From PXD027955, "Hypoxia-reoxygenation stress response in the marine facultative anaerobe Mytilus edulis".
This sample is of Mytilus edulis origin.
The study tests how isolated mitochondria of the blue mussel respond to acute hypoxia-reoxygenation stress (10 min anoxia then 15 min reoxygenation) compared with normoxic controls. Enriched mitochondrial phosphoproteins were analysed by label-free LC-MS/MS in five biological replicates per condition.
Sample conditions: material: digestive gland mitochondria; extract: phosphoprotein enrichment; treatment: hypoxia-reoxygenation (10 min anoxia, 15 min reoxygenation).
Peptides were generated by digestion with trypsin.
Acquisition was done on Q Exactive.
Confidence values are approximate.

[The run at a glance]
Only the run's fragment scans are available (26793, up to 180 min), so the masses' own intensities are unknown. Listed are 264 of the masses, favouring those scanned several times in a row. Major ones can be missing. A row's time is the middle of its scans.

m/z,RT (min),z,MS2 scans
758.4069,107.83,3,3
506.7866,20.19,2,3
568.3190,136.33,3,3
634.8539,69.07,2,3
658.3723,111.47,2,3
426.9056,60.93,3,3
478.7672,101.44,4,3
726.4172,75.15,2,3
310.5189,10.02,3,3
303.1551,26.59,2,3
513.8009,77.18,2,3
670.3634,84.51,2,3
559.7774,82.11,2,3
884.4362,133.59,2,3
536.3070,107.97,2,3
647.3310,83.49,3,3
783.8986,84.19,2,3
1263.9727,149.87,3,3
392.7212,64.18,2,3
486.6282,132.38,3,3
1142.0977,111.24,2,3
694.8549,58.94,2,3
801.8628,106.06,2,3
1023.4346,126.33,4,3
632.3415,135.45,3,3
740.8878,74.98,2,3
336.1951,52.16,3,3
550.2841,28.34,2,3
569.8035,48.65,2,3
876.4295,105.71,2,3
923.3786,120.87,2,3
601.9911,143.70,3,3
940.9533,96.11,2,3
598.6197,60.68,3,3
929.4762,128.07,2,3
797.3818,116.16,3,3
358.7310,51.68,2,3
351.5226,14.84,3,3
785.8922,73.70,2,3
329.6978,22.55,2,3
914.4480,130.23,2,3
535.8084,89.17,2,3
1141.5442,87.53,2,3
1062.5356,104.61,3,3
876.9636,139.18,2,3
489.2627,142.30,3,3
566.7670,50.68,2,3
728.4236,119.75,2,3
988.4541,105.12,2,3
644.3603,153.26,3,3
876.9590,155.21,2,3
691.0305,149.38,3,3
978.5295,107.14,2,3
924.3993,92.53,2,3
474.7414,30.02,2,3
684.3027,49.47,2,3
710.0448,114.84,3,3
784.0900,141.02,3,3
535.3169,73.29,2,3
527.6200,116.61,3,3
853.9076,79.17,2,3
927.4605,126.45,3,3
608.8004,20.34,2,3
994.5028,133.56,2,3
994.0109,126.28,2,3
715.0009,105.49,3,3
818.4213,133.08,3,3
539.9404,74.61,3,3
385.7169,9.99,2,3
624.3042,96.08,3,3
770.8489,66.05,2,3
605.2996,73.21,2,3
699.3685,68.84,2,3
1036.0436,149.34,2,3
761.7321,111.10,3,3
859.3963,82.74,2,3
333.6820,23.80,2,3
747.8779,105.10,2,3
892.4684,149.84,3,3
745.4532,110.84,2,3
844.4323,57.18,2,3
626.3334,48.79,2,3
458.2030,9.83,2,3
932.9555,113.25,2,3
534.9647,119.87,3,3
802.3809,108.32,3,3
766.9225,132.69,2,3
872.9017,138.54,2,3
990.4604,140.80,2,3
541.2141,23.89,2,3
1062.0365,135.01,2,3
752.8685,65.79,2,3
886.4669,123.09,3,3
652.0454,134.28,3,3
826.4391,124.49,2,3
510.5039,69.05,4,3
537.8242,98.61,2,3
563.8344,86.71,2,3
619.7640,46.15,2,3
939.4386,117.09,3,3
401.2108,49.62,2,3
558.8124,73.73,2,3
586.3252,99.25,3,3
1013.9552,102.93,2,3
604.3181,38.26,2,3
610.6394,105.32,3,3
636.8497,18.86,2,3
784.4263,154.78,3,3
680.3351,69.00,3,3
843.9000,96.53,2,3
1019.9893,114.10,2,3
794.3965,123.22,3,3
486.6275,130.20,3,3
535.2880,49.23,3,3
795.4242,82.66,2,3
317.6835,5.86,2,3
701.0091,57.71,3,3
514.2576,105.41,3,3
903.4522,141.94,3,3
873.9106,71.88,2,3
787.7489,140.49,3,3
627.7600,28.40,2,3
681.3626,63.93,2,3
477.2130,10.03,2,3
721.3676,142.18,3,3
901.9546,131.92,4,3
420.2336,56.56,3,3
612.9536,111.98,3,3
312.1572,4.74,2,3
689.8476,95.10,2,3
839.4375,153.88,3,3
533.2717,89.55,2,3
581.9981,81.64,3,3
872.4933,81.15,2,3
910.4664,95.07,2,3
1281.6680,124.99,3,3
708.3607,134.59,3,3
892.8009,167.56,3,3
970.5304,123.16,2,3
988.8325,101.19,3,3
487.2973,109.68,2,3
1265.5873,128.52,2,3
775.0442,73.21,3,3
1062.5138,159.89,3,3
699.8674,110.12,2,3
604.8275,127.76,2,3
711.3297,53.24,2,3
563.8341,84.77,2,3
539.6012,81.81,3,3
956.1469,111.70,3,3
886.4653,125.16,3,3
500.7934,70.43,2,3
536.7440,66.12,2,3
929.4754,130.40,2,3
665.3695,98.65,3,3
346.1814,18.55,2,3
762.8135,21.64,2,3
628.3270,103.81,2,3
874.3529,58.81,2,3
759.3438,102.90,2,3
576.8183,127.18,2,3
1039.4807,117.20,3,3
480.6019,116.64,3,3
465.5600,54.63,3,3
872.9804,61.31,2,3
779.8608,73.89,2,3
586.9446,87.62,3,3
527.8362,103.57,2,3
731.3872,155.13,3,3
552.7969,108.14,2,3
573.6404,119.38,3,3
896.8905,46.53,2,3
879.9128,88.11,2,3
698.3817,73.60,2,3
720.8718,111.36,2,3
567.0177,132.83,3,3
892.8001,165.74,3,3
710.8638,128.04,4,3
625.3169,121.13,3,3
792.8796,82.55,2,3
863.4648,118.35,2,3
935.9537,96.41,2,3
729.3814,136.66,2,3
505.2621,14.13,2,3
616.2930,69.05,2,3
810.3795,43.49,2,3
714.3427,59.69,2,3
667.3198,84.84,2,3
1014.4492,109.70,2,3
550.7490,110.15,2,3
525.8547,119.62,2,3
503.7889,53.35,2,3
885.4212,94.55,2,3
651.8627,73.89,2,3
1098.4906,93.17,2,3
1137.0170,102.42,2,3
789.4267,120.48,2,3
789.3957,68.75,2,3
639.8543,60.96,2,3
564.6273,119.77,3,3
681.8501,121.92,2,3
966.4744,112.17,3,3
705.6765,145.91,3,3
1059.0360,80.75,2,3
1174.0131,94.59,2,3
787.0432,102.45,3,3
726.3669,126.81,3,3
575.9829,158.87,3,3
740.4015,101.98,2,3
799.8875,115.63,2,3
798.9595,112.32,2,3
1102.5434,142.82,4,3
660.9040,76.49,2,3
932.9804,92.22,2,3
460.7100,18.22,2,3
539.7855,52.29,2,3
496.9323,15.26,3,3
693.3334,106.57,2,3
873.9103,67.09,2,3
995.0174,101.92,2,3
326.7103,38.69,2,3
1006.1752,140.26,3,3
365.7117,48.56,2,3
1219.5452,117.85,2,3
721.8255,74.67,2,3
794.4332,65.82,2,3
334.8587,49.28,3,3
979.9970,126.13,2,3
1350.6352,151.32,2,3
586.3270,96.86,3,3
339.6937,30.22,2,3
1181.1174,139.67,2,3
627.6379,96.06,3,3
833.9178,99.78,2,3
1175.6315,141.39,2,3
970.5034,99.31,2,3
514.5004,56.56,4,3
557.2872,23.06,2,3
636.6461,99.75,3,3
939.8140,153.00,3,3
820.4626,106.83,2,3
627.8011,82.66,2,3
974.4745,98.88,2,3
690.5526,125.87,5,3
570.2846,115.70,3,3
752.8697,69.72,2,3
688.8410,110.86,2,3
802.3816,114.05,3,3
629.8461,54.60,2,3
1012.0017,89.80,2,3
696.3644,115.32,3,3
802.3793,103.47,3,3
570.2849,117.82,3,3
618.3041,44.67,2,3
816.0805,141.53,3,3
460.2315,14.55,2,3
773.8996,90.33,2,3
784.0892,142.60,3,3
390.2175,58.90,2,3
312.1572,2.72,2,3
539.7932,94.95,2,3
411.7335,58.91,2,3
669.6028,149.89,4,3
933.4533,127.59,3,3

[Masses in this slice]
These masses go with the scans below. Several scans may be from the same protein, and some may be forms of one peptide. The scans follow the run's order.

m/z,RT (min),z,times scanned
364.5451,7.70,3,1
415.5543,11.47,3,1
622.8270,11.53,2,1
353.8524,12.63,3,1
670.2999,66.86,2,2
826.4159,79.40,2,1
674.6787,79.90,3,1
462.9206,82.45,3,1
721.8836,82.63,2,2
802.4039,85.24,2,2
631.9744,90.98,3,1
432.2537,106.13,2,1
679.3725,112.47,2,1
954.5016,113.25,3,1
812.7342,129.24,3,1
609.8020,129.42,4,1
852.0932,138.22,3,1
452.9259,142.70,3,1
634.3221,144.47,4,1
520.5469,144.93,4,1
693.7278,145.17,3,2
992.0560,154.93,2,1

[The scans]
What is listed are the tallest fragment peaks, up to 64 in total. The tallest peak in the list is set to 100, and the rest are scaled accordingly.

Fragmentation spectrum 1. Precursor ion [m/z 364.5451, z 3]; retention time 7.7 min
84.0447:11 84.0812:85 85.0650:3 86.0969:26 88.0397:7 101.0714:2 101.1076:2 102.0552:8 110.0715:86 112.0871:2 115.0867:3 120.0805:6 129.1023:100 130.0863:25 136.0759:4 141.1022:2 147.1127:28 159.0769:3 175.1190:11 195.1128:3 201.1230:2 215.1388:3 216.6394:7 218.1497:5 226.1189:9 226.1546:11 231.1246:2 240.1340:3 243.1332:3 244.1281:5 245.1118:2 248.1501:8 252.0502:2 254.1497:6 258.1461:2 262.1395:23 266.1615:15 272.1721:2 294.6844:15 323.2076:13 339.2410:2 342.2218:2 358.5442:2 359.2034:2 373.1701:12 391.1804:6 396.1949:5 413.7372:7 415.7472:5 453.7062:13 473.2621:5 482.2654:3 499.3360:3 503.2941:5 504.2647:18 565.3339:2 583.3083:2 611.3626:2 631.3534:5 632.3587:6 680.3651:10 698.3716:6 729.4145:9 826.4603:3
Peptide call: HKPPKLEDK (99%)
Peak labels:
84.0447: imm. E-H2O
84.0812: imm. K-NH3
86.0969: imm. L/I
88.0397: imm. D
101.1076: imm. K
102.0552: imm. E
110.0715: imm. H
129.1023: y1-H2O
130.0863: y1-NH3
147.1127: y1
195.1128: internal-PP
215.1388: internal-LE-CO
226.1546: internal-KP
243.1332: internal-LE
244.1281: y2-H2O
245.1118: y2-NH3
248.1501: b2-H2O
262.1395: y2
266.1615: b2
294.6844: b5++
323.2076: internal-KPP
339.2410: internal-PKL
342.2218: b6-H2O++
358.5442: precursor-H2O+++
373.1701: y3-H2O
391.1804: y3
413.7372: y7++
415.7472: b7++
473.2621: b8++
504.2647: y4
565.3339: internal-PPKLE
583.3083: internal-PKLED
632.3587: y5
680.3651: internal-PPKLED
729.4145: y6
826.4603: y7

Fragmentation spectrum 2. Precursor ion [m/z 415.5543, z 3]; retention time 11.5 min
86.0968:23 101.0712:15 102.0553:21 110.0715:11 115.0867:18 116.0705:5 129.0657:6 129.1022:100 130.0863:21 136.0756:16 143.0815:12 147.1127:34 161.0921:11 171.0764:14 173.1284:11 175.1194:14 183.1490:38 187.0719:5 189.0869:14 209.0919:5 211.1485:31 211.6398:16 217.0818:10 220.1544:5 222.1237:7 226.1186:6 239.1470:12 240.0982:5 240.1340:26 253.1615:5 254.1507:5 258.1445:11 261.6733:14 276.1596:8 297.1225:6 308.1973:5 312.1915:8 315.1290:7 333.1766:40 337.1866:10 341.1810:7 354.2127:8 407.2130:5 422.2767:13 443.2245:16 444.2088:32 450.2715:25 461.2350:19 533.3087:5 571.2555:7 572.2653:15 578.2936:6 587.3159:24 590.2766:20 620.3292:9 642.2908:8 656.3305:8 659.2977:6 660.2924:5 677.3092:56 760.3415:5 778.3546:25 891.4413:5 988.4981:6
Peptide call: QKPITSEQGEK (99%)
Peak labels:
86.0968: imm. L/I
101.0712: a1
102.0553: imm. E
129.1022: y1-H2O
130.0863: y1-NH3
147.1127: y1
161.0921: internal-TS-CO
171.0764: internal-TS-H2O
187.0719: internal-GE
189.0869: internal-TS
217.0818: internal-SE
239.1470: b2-H2O
240.1340: b2-NH3
258.1445: y2-H2O
312.1915: internal-PIT
315.1290: internal-EQG
333.1766: y3
337.1866: b3-NH3
354.2127: b3
443.2245: y4-H2O
444.2088: y4-NH3
450.2715: b4-NH3
461.2350: y4
572.2653: y5-H2O
590.2766: y5
659.2977: y6-H2O
677.3092: y6
760.3415: y7-H2O
778.3546: y7
891.4413: y8
988.4981: y9

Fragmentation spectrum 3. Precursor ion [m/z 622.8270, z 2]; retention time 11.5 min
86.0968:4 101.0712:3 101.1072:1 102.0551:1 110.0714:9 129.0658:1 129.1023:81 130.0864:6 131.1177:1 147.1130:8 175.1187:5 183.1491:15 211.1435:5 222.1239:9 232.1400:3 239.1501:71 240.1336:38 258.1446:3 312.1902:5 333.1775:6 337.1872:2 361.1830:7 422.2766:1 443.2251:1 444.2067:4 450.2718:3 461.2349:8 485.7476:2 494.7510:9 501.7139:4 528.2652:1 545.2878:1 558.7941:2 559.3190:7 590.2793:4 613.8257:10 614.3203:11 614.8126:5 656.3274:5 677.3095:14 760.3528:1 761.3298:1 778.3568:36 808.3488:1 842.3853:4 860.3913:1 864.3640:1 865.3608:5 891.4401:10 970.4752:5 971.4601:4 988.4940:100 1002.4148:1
Same neutral mass as scan 2, at another charge and at about the same time. Shared peaks include scan 2's y1, y3, y4, y5, y6, y7, y8 and y9.
Peptide call: QKPITSEQGEK (99%)
Peak labels:
86.0968: imm. L/I
101.0712: a1
101.1072: imm. K
102.0551: imm. E
129.1023: y1-H2O
130.0864: y1-NH3
147.1130: y1
183.1491: internal-PI-CO
211.1435: internal-PI
239.1501: b2-H2O
240.1336: b2-NH3
258.1446: y2-H2O
312.1902: internal-PIT
333.1775: y3
337.1872: b3-NH3
443.2251: y4-H2O
444.2067: y4-NH3
450.2718: b4-NH3
461.2349: y4
485.7476: y9-H2O++
494.7510: y9++
528.2652: internal-PITSE
558.7941: y10++
590.2793: y5
613.8257: precursor-H2O++
614.3203: precursor-NH3++
656.3274: internal-PITSEQ
677.3095: y6
760.3528: y7-H2O
761.3298: y7-NH3
778.3568: y7
891.4401: y8
970.4752: y9-H2O
971.4601: y9-NH3
988.4940: y9

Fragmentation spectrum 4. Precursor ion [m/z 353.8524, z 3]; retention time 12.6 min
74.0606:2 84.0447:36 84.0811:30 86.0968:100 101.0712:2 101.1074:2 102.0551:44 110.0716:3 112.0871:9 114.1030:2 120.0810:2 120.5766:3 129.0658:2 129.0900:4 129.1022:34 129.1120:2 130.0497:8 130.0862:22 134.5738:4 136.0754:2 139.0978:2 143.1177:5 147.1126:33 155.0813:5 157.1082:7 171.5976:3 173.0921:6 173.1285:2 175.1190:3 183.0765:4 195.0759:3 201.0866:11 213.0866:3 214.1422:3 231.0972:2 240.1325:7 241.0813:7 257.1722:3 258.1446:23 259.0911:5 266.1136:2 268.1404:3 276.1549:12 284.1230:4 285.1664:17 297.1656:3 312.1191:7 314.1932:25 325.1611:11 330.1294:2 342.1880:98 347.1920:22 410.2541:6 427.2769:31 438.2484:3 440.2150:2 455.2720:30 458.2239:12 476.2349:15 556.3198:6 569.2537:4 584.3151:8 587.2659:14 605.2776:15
Peptide call: RQGLEEAEK (99%)
Peak labels:
74.0606: y1++
84.0447: imm. E-H2O
84.0811: imm. K-NH3
86.0968: imm. L/I
101.0712: imm. Q
101.1074: imm. K
102.0551: imm. E
112.0871: imm. R-NH3
129.1022: y1-H2O
129.1120: a1
130.0862: y1-NH3
134.5738: b2-NH3++
147.1126: y1
171.5976: b3++
173.0921: internal-EA-CO
183.0765: internal-EA-H2O
201.0866: internal-EA
231.0972: internal-EE-CO
241.0813: internal-EE-H2O
257.1722: a2
258.1446: y2-H2O
259.0911: internal-EE
268.1404: b2-NH3
276.1549: y2
285.1664: b2
312.1191: internal-EEA-H2O
314.1932: a3
325.1611: b3-NH3
330.1294: internal-EEA
342.1880: b3
347.1920: y3
427.2769: a4
438.2484: b4-NH3
455.2720: b4
458.2239: y4-H2O
476.2349: y4
556.3198: a5
584.3151: b5
587.2659: y5-H2O
605.2776: y5

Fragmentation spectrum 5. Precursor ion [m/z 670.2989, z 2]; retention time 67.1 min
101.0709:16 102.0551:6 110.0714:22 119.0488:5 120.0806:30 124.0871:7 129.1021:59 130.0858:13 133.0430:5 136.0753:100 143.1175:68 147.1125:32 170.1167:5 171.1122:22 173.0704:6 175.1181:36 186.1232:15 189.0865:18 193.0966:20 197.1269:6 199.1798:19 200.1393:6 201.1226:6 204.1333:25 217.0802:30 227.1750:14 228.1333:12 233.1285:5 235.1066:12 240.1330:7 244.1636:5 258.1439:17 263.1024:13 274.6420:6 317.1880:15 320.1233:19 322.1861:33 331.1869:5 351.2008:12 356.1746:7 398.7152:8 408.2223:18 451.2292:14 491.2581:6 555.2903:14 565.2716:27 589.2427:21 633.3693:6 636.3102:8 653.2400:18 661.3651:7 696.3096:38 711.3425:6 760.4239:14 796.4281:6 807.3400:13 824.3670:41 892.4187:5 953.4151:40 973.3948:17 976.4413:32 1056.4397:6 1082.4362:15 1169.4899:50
Peptide call: GISEEQMNEFR (99%)
Peak labels:
101.0709: imm. Q
102.0551: imm. E
120.0806: imm. F
143.1175: a2
171.1122: b2
175.1181: y1
240.1330: b3-H2O
258.1439: b3
322.1861: y2
451.2292: y3
565.2716: y4
696.3096: y5
807.3400: y6-NH3
824.3670: y6
953.4151: y7
1169.4899: y9

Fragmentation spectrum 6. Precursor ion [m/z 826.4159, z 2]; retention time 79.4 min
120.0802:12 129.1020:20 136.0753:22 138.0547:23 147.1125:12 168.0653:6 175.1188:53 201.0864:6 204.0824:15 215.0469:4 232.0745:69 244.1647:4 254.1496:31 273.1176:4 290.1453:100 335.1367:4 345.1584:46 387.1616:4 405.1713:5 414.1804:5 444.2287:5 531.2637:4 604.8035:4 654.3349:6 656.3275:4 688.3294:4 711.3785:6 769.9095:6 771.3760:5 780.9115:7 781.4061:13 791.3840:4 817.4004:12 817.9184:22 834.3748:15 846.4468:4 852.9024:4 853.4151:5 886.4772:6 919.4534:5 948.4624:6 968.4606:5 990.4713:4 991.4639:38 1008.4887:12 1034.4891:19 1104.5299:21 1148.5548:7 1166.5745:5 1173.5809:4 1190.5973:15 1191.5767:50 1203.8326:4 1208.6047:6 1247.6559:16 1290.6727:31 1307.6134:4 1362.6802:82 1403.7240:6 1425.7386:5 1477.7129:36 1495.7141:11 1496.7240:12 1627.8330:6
Peptide call: AC(cam)LVSLGYNIRDDR (99%)
Peak labels:
136.0753: imm. Y
175.1188: y1
204.0824: a2
232.0745: b2
273.1176: y2-NH3
290.1453: y2
335.1367: internal-GYN
345.1584: b3
387.1616: y3-H2O
405.1713: y3
444.2287: b4
531.2637: b5
604.8035: y10++
654.3349: y11++
771.3760: y6-NH3
817.4004: precursor-H2O++
990.4713: y8-H2O
991.4639: y8-NH3
1008.4887: y8
1104.5299: y9-NH3
1190.5973: y10-H2O
1191.5767: y10-NH3
1208.6047: y10
1247.6559: b11
1362.6802: b12
1403.7240: y12-NH3
1477.7129: b13

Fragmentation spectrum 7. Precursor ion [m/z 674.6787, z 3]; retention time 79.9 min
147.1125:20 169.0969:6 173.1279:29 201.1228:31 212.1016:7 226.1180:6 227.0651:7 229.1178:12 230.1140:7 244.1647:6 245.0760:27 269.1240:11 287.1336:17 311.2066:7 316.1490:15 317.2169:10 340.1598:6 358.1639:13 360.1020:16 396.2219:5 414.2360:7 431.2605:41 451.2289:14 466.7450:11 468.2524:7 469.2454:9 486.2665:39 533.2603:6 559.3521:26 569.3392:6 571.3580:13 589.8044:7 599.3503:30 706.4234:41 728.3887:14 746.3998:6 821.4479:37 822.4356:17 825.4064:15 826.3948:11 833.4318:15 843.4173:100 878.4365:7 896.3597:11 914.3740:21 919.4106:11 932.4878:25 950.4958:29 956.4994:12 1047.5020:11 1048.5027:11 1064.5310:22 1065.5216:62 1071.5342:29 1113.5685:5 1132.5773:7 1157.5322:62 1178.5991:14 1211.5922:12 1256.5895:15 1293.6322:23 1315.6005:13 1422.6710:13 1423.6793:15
Peptide call: KAGTQIEDIDEDFKNGLK with an M+1 precursor (99%)
Peak labels:
147.1125: y1
201.1228: internal-DI-CO
212.1016: internal-TQ-H2O
227.0651: internal-ED-H2O
229.1178: internal-DI
230.1140: internal-TQ
245.0760: internal-ED
269.1240: internal-GTQ-H2O
287.1336: internal-GTQ
317.2169: y3
360.1020: internal-DED
414.2360: y4-NH3
431.2605: y4
466.7450: y8-H2O++
468.2524: b5-H2O
469.2454: b5-NH3
486.2665: b5
533.2603: y9++
559.3521: y5
571.3580: a6
589.8044: y10++
599.3503: b6
706.4234: y6
728.3887: b7
821.4479: y7
825.4064: b8-H2O
826.3948: b8-NH3
843.4173: b8
932.4878: y8-H2O
950.4958: y8
956.4994: b9
1047.5020: y9-H2O
1048.5027: y9-NH3
1065.5216: y9
1071.5342: b10
1178.5991: y10
1293.6322: y11
1315.6005: b12
1422.6710: y12
1423.6793: y12 isotope

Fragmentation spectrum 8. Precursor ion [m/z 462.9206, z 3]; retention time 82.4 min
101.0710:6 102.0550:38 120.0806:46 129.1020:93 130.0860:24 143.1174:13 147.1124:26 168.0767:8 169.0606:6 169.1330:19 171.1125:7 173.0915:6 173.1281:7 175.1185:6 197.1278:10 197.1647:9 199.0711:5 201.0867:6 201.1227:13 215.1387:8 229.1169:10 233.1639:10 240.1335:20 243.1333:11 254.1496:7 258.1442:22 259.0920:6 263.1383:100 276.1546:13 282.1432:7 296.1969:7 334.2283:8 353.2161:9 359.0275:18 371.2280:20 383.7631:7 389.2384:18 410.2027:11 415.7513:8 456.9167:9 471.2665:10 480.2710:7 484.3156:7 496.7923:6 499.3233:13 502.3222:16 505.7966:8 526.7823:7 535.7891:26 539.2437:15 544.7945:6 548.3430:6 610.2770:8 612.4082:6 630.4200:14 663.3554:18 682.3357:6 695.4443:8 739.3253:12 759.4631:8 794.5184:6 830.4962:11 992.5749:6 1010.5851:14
Peptide call: QGLEEAEKILEK (99%)
Peak labels:
101.0710: a1
102.0550: imm. E
129.1020: y1-H2O
130.0860: y1-NH3
147.1124: y1
168.0767: b2-H2O
169.0606: b2-NH3
258.1442: y2-H2O
276.1546: y2
282.1432: b3-NH3
371.2280: y3-H2O
389.2384: y3
410.2027: b4-H2O
415.7513: y7++
456.9167: precursor-H2O+++
471.2665: y8-H2O++
480.2710: y8++
484.3156: y4-H2O
502.3222: y4
535.7891: y9-H2O++
539.2437: b5-H2O
544.7945: y9++
610.2770: b6-H2O
612.4082: y5-H2O
630.4200: y5
739.3253: b7-H2O
759.4631: y6
830.4962: y7

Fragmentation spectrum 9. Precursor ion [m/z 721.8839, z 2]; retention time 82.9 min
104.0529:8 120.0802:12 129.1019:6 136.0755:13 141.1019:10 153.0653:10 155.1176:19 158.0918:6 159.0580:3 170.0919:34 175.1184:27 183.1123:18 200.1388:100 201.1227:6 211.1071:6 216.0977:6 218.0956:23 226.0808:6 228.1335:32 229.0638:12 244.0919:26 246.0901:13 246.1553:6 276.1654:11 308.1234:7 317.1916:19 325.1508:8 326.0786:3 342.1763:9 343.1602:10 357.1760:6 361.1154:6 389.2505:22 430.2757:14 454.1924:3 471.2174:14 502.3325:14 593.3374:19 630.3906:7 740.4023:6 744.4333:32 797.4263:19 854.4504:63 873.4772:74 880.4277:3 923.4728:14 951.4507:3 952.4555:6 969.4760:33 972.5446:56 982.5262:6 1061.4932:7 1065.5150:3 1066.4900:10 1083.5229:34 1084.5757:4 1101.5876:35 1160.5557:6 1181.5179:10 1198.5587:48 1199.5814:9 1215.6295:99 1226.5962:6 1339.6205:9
Peptide call: NINEVENQILTR (99%)
Peak labels:
158.0918: y1-NH3
175.1184: y1
200.1388: a2
211.1071: b2-NH3
216.0977: internal-NE-CO
226.0808: internal-NE-H2O
228.1335: b2
244.0919: internal-NE
276.1654: y2
325.1508: b3-NH3
342.1763: b3
343.1602: internal-NEV
357.1760: internal-INE
389.2505: y3
454.1924: b4-NH3
471.2174: b4
502.3325: y4
630.3906: y5
744.4333: y6
873.4772: y7
972.5446: y8
1101.5876: y9
1215.6295: y10

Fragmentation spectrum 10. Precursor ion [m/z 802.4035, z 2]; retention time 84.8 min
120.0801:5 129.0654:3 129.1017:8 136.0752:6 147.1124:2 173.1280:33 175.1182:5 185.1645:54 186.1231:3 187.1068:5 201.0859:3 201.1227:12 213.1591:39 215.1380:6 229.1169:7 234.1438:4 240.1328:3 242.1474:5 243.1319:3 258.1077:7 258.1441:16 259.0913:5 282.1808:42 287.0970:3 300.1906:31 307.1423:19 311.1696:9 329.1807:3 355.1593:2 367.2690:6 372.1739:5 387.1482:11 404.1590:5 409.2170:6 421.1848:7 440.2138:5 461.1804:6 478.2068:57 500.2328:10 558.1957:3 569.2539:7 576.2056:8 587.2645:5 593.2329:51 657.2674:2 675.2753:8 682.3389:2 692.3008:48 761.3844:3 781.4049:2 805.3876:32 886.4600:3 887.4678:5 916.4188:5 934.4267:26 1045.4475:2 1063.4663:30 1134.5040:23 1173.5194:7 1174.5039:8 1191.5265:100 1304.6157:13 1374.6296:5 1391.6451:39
Peptide call: LVSIGAEEIVDGNC(cam)K (99%)
Peak labels:
129.0654: internal-GA
129.1017: y1-H2O
147.1124: y1
173.1280: internal-SI-CO
185.1645: a2
187.1068: internal-VS
201.0859: internal-AE
201.1227: internal-SI
213.1591: b2
215.1380: internal-EI-CO
240.1328: internal-SIG-H2O
242.1474: internal-IGA
243.1319: internal-EI
258.1077: internal-GAE
258.1441: internal-SIG
259.0913: internal-EE
282.1808: b3-H2O
287.0970: internal-DGN
300.1906: b3
307.1423: y2
329.1807: internal-SIGA
372.1739: internal-EEI
387.1482: internal-GAEE
404.1590: y3-NH3
421.1848: y3
461.1804: y4-NH3
478.2068: y4
576.2056: y5-NH3
587.2645: y11-H2O++
593.2329: y5
675.2753: y6-NH3
692.3008: y6
781.4049: b8-H2O
805.3876: y7
916.4188: y8-H2O
934.4267: y8
1063.4663: y9
1134.5040: y10
1173.5194: y11-H2O
1174.5039: y11-NH3
1191.5265: y11
1304.6157: y12
1391.6451: y13

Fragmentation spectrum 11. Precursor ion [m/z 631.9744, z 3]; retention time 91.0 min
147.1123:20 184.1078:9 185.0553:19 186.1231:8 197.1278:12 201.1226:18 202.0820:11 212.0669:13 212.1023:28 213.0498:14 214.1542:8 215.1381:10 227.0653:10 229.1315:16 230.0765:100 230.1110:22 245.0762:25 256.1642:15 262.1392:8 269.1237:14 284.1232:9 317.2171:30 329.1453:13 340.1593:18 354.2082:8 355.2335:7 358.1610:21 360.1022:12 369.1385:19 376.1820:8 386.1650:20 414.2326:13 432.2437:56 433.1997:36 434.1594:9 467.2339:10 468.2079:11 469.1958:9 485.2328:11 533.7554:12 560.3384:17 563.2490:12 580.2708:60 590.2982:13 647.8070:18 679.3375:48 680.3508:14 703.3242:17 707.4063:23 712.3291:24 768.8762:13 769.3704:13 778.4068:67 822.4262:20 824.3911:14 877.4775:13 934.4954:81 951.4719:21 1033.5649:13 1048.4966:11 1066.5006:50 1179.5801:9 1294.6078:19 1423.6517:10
Peptide call: AGTQIEDIDEDFKN(deam)GLK (99%)
Peak labels:
147.1123: y1
212.1023: b3-H2O
230.1110: b3
317.2171: y3
340.1593: b4-H2O
354.2082: y6++
358.1610: internal-IED
360.1022: internal-DED
414.2326: y4-H2O
432.2437: y4
467.2339: y8-H2O++
533.7554: y9++
560.3384: y5
590.2982: y10++
647.8070: y11++
703.3242: y12-H2O++
707.4063: y6
712.3291: y12++
768.8762: y13++
822.4262: y7
824.3911: y14-NH3++
951.4719: y8
1048.4966: y9-H2O
1066.5006: y9
1179.5801: y10
1294.6078: y11
1423.6517: y12

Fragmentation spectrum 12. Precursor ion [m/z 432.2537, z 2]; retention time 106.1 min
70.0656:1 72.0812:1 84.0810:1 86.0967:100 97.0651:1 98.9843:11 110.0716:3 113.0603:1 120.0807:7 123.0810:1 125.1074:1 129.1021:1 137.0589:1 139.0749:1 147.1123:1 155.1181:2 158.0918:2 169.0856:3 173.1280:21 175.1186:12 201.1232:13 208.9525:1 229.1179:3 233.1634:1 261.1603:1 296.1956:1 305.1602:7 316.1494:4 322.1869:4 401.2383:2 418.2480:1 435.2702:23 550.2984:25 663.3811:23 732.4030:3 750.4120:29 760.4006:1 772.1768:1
Peptide call: LSLDIFR (50%); alternatively ISLDLFR (50%)
I/L variants: identical fragment masses.
Peak labels for the first candidate:
86.0967: imm. L/I
120.0807: imm. F
158.0918: y1-NH3
173.1280: a2
175.1186: y1
201.1232: b2
229.1179: internal-LD
233.1634: internal-IF-CO
261.1603: internal-IF
296.1956: b3-H2O
305.1602: y2-NH3
316.1494: internal-SLD
322.1869: y2
418.2480: y3-NH3
435.2702: y3
550.2984: y4
663.3811: y5
732.4030: y6-H2O
750.4120: y6

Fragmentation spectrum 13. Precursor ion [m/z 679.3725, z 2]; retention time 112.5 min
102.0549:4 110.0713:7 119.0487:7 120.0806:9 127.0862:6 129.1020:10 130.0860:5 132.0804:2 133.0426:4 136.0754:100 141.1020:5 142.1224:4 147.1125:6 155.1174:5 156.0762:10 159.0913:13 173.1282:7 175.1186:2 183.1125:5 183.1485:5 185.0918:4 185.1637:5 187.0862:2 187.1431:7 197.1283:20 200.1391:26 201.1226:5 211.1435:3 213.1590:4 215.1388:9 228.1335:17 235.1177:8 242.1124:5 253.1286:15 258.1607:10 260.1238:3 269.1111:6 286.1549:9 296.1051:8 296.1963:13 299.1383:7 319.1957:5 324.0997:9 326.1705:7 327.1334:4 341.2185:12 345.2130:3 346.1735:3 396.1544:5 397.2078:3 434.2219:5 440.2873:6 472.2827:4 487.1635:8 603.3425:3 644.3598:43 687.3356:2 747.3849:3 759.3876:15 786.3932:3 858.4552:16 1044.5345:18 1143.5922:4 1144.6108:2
Peptide call: ITVWVDPLDATK (99%)
Peak labels:
129.1020: y1-H2O
130.0860: y1-NH3
147.1125: y1
159.0913: imm. W
187.1431: a2
197.1283: b2-H2O
215.1388: b2
296.1963: b3-H2O
319.1957: y3
326.1705: internal-DPL
397.2078: internal-PLDA
434.2219: y4
644.3598: y6
759.3876: y7
858.4552: y8
1044.5345: y9
1143.5922: y10

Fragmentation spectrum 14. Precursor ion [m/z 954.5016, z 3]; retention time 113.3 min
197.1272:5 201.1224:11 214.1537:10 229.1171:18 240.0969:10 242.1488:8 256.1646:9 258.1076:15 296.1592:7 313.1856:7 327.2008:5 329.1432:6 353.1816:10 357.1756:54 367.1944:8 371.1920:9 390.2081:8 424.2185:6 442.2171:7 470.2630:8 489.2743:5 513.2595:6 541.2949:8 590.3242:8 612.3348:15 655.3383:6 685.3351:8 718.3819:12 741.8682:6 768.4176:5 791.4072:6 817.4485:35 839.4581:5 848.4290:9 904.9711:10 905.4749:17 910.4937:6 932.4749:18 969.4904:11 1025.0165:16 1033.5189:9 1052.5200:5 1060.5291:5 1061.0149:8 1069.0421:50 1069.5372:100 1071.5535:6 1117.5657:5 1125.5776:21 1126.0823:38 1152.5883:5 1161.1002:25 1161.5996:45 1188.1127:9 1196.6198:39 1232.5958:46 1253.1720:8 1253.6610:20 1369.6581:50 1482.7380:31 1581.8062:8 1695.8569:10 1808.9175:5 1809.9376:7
Peptide call: VEQIAAIAQELNVLHYHDVQTVNTR (99%)
Peak labels:
201.1224: a2
214.1537: internal-QI-CO
229.1171: b2
240.0969: internal-EQ-H2O
242.1488: internal-QI
256.1646: internal-IAA
258.1076: internal-EQ
313.1856: internal-QIA
327.2008: internal-LNV
329.1432: internal-AQE
353.1816: internal-EQI-H2O
357.1756: b3
371.1920: internal-EQI
390.2081: y3
470.2630: b4
489.2743: y4
541.2949: b5
590.3242: y5
612.3348: b6
685.3351: y11++
718.3819: y6
741.8682: y12++
791.4072: y13++
817.4485: y7
848.4290: y14++
904.9711: y15++
905.4749: y15++ isotope
932.4749: y8
969.4904: y16++
1025.0165: y17-NH3++
1033.5189: y17++
1060.5291: y18-NH3++
1069.0421: y18++
1069.5372: y9
1125.5776: y19++
1126.0823: y19++ isotope
1152.5883: y20-NH3++
1161.1002: y20++
1161.5996: y20++ isotope
1188.1127: y21-NH3++
1196.6198: y21++
1232.5958: y10
1253.1720: y22++
1369.6581: y11
1482.7380: y12
1581.8062: y13
1695.8569: y14
1808.9175: y15

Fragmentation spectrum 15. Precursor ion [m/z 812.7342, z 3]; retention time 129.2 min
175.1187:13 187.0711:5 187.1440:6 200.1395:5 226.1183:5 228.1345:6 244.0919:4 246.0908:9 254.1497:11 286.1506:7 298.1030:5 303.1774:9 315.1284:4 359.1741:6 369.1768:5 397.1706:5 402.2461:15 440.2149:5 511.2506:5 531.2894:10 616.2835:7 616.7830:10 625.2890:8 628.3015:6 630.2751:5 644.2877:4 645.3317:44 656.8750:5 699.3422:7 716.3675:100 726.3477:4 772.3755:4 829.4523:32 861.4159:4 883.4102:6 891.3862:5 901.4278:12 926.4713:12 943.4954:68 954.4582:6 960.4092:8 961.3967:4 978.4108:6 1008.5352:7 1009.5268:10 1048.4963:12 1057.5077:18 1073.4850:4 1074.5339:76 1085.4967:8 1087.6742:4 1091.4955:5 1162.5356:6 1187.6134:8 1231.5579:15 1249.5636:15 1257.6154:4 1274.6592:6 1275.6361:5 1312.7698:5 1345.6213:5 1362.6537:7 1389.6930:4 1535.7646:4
Peptide call: GTLGEADKEFNSIMNLANEVQR (99%)
Peak labels:
175.1187: y1
187.0711: internal-GE
200.1395: internal-NL-CO
228.1345: internal-NL
244.0919: internal-NE
246.0908: internal-MN
254.1497: b3-H2O
286.1506: y2-NH3
303.1774: y2
315.1284: internal-ANE
359.1741: internal-IMN
402.2461: y3
440.2149: b5-H2O
511.2506: b6-H2O
531.2894: y4
616.2835: b12-H2O++
616.7830: b12-H2O++ isotope
625.2890: b12++
628.3015: y5-NH3
644.2877: b7
645.3317: y5
699.3422: y6-NH3
716.3675: y6
829.4523: y7
883.4102: b9-H2O
901.4278: b9
926.4713: y8-NH3
943.4954: y8
954.4582: y16++
1048.4963: b10
1057.5077: y9-NH3
1074.5339: y9
1162.5356: b11
1187.6134: y10
1231.5579: b12-H2O
1249.5636: b12
1257.6154: y11-NH3
1274.6592: y11
1345.6213: b13-NH3
1362.6537: b13
1535.7646: y13

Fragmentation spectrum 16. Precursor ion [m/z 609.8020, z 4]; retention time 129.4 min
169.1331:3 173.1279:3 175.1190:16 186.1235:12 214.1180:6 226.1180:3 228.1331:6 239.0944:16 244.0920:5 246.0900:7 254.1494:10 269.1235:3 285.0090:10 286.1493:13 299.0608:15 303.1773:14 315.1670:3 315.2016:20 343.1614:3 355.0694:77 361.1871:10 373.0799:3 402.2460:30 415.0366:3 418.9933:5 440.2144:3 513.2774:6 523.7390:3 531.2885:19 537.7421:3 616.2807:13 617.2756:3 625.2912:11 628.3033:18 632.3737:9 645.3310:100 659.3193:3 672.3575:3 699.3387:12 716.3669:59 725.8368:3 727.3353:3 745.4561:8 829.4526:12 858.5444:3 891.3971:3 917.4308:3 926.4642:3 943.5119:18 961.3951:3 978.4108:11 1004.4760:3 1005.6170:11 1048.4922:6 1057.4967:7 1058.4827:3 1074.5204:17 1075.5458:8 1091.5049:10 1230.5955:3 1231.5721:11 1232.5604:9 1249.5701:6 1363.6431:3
Same neutral mass as scan 15, in a different charge state and at about the same time. Shared peaks include scan 15's b12++, y1, y2, y3, y4, y5, y6 and y7.
Peptide call: GTLGEADKEFNSIMNLANEVQR (99%)
Peak labels:
175.1190: y1
228.1331: internal-NL
244.0920: internal-NE
246.0900: internal-MN
254.1494: b3-H2O
286.1493: y2-NH3
303.1773: y2
315.1670: internal-ADK
343.1614: internal-NEV
402.2460: y3
440.2144: b5-H2O
513.2774: y4-H2O
531.2885: y4
616.2807: b12-H2O++
625.2912: b12++
628.3033: y5-NH3
645.3310: y5
699.3387: y6-NH3
716.3669: y6
829.4526: y7
926.4642: y8-NH3
1048.4922: b10
1249.5701: b12

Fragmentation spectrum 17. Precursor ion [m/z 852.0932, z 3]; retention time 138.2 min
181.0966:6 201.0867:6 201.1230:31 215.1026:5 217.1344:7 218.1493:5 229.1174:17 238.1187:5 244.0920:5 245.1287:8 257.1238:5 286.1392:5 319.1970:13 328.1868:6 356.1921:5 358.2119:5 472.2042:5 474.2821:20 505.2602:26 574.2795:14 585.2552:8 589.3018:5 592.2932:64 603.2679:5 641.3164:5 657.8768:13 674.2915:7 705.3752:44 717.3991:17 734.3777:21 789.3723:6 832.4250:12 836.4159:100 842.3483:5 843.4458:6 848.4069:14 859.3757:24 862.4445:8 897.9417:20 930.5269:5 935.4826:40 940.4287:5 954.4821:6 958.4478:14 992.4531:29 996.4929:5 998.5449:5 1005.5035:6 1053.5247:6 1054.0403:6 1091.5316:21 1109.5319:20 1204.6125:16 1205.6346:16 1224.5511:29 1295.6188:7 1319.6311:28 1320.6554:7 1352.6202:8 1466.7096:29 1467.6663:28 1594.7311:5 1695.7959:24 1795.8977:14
Peptide call: EVYGPTIVTQFDLVC(cam)DKDWLR (99%)
Peak labels:
201.1230: a2
229.1174: b2
328.1868: internal-DLV
474.2821: y3
589.3018: y4
717.3991: y5
789.3723: y12-NH3++
832.4250: y6
848.4069: y13++
897.9417: y14++
954.4821: y15++
992.4531: y7
996.4929: y16-NH3++
1053.5247: y17++
1091.5316: y8
1204.6125: y9
1319.6311: y10
1466.7096: y11
1594.7311: y12
1695.7959: y13

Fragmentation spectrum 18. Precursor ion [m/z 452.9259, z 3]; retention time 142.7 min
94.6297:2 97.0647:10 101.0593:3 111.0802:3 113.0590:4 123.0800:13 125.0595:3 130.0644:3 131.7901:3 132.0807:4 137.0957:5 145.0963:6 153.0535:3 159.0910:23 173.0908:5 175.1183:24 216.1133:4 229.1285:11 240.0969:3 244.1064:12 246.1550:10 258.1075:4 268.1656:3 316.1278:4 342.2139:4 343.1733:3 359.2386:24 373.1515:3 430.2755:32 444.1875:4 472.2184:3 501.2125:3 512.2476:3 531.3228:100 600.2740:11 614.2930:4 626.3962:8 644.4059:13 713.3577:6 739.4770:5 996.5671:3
Peptide call: VGWEQLLTAIAR (99%)
Peak labels:
145.0963: internal-TA-CO
159.0910: imm. W
173.0908: internal-TA
175.1183: y1
216.1133: internal-GW-CO
229.1285: y2-NH3
240.0969: internal-EQ-H2O
244.1064: internal-GW
246.1550: y2
258.1075: internal-EQ
316.1278: internal-WE
342.2139: y3-NH3
343.1733: b3
359.2386: y3
373.1515: internal-GWE
430.2755: y4
444.1875: internal-WEQ
472.2184: b4
531.3228: y5
600.2740: b5
626.3962: y6-H2O
644.4059: y6
713.3577: b6
739.4770: y7-H2O

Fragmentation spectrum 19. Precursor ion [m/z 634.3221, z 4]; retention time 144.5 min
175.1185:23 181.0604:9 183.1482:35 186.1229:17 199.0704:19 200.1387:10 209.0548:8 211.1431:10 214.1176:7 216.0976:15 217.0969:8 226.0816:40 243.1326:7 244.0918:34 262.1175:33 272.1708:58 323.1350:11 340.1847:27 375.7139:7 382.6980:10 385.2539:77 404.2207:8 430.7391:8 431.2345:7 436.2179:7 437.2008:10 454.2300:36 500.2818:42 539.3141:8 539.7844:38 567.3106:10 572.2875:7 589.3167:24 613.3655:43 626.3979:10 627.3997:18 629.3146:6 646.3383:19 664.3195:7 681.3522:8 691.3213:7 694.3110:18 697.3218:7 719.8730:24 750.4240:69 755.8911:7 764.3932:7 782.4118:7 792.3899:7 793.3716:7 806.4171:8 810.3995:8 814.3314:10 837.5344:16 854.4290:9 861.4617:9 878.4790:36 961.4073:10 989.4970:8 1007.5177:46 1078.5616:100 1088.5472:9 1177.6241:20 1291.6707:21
Peptide call: ENPLENLNTAFNVAEQHLDIPR (99%)
Peak labels:
175.1185: y1
183.1482: internal-PL-CO
186.1229: internal-NV-CO
211.1431: internal-PL
214.1176: internal-NV
216.0976: a2
226.0816: b2-H2O
243.1326: internal-LE
244.0918: b2
262.1175: internal-FN
272.1708: y2
323.1350: b3-H2O
340.1847: internal-PLE
375.7139: y6++
385.2539: y3
430.7391: y7-H2O++
436.2179: b4-H2O
437.2008: b4-NH3
454.2300: b4
500.2818: y4
539.7844: y9++
567.3106: internal-PLENL
589.3167: y10++
613.3655: y5
646.3383: y11++
681.3522: internal-PLENLN
719.8730: y12++
750.4240: y6
764.3932: y20+++
792.3899: b7-H2O
793.3716: b7-NH3
810.3995: b7
854.4290: y15-NH3++
861.4617: y7-NH3
878.4790: y7
1007.5177: y8
1078.5616: y9
1088.5472: y19-H2O++
1177.6241: y10
1291.6707: y11

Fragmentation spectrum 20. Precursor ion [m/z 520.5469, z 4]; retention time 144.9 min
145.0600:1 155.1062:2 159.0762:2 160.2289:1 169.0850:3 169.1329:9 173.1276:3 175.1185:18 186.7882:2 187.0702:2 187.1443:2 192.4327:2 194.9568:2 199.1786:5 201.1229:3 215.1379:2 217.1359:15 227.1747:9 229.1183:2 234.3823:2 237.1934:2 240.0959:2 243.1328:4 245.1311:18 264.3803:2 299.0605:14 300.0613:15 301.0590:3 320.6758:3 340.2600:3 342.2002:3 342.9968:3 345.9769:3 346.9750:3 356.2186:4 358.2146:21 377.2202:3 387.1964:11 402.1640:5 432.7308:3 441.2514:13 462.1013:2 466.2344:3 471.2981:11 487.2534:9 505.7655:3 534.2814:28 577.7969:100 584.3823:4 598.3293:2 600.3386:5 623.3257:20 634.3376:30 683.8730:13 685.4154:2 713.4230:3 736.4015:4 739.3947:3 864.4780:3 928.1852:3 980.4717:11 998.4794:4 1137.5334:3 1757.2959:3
Peptide call: LMLLLEVISGEQLPRPDR (99%)
Peak labels:
145.0600: internal-SG
159.0762: internal-GE-CO
173.1276: internal-IS-CO
175.1185: y1
187.0702: internal-GE
199.1786: internal-LL-CO
201.1229: internal-IS
215.1379: internal-LE-CO
217.1359: a2
227.1747: internal-LL
229.1183: internal-EV
243.1328: internal-LE
245.1311: b2
320.6758: y5++
340.2600: internal-LLL
342.2002: internal-LEV
356.2186: internal-LLE
358.2146: b3
377.2202: y6++
387.1964: y3
441.2514: y7++
471.2981: b4
505.7655: y8++
534.2814: y9++
577.7969: y10++
584.3823: b5
623.3257: y5-NH3
634.3376: y11++
683.8730: y12++
713.4230: b6
736.4015: y6-NH3
739.3947: y13-H2O++

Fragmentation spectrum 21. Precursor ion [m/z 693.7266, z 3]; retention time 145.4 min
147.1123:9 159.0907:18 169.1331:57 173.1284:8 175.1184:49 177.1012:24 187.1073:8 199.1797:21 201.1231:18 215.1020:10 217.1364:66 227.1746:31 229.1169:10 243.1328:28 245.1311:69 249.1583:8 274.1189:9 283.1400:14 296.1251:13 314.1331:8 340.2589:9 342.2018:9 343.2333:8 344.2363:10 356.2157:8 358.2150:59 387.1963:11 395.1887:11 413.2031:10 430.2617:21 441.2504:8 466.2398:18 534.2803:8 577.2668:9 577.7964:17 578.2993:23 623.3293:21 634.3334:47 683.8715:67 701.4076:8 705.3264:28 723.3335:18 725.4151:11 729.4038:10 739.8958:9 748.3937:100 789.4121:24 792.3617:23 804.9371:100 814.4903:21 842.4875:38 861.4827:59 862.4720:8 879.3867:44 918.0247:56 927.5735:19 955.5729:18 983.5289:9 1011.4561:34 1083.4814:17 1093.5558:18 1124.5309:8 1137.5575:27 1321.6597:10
The same neutral mass as scan 20, at another charge and at about the same time. Recurring here: scan 20's b3, y1, y3, y7++, y9++, y10++, y11++ and y12++.
Peptide call: LMLLLEVISGEQLPRPDR (99%)
Peak labels:
173.1284: internal-IS-CO
175.1184: y1
199.1797: internal-LL-CO
201.1231: internal-IS
217.1364: a2
227.1746: internal-LL
229.1169: internal-EV
243.1328: internal-LE
245.1311: b2
340.2589: internal-LLL
342.2018: internal-LEV
356.2157: internal-LLE
358.2150: b3
387.1963: y3
441.2504: y7++
466.2398: internal-PRPD
534.2803: y9++
577.7964: y10++
578.2993: y10++ isotope
623.3293: y5-NH3
634.3334: y11++
683.8715: y12++
748.3937: y13++
804.9371: y14++
861.4827: y15++
918.0247: y16++
983.5289: y17++
1137.5575: y10-NH3

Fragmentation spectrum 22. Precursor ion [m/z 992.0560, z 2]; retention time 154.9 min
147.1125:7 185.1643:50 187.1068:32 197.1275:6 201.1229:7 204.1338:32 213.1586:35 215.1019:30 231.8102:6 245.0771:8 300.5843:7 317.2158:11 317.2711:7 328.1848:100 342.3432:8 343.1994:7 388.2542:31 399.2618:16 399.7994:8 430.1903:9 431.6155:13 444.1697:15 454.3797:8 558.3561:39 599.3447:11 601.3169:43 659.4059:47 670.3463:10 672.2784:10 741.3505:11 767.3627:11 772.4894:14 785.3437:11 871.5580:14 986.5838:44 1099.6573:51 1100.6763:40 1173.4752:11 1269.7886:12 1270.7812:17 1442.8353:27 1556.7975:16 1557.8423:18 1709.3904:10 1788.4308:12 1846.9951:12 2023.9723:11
Peptide call: none found

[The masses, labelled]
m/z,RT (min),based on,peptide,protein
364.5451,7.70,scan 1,HKPPKLEDK,F-actin cross-linking protein (A0A8S3Q5J1)
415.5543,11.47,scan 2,QKPITSEQGEK,CDC42 (A0A8S3S230)
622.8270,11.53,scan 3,QKPITSEQGEK,CDC42 (A0A8S3S230)
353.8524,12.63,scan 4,RQGLEEAEK,F-actin cross-linking protein (A0A8S3Q5J1)
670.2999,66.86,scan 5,GISEEQMNEFR,F-actin cross-linking protein (A0A8S3Q5J1)
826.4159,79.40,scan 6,AC(cam)LVSLGYNIRDDR,F-actin cross-linking protein (A0A8S3Q5J1)
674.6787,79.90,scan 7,KAGTQIEDIDEDFKNGLK with an M+1 precursor,F-actin cross-linking protein (A0A8S3Q5J1)
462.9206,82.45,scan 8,QGLEEAEKILEK,F-actin cross-linking protein (A0A8S3Q5J1)
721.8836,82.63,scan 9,NINEVENQILTR,F-actin cross-linking protein (A0A8S3Q5J1)
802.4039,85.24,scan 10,LVSIGAEEIVDGNC(cam)K,F-actin cross-linking protein (A0A8S3Q5J1)
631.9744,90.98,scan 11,AGTQIEDIDEDFKN(deam)GLK,F-actin cross-linking protein (A0A8S3Q5J1)
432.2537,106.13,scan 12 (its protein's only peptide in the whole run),LSLDIFR (I or L uncertain),TRIM56 (A0A8S3R2L5) (rests on one peptide)
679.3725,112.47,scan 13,ITVWVDPLDATK,inositol-phosphate phosphatase (A0A8S3T057)
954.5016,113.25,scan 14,VEQIAAIAQELNVLHYHDVQTVNTR,F-actin cross-linking protein (A0A8S3Q5J1)
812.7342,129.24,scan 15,GTLGEADKEFNSIMNLANEVQR,F-actin cross-linking protein (A0A8S3Q5J1)
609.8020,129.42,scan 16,GTLGEADKEFNSIMNLANEVQR,F-actin cross-linking protein (A0A8S3Q5J1)
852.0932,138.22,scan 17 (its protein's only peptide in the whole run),EVYGPTIVTQFDLVC(cam)DKDWLR,SLC22A4_5 (A0A8S3U2N1) (rests on one peptide)
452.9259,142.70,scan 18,VGWEQLLTAIAR,F-actin cross-linking protein (A0A8S3Q5J1)
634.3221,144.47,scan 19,ENPLENLNTAFNVAEQHLDIPR,F-actin cross-linking protein (A0A8S3Q5J1)
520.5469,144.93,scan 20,LMLLLEVISGEQLPRPDR,F-actin cross-linking protein (A0A8S3Q5J1)
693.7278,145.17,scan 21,LMLLLEVISGEQLPRPDR,F-actin cross-linking protein (A0A8S3Q5J1)
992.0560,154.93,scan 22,unassigned,-

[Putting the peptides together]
- Scans 1, 4, 5, 6, 7, 8, 9, 10, 11, 14, 15, 16, 18, 19, 20 and 21: 14 peptides of F-actin cross-linking protein (MEDL_7186, A0A8S3Q5J1). These scans cover residues 44-79, 104-118, 196-217, 320-328, 448-472, 491-503, 553-574, 711-734, 738-748 and 769-782 of its 888 residues.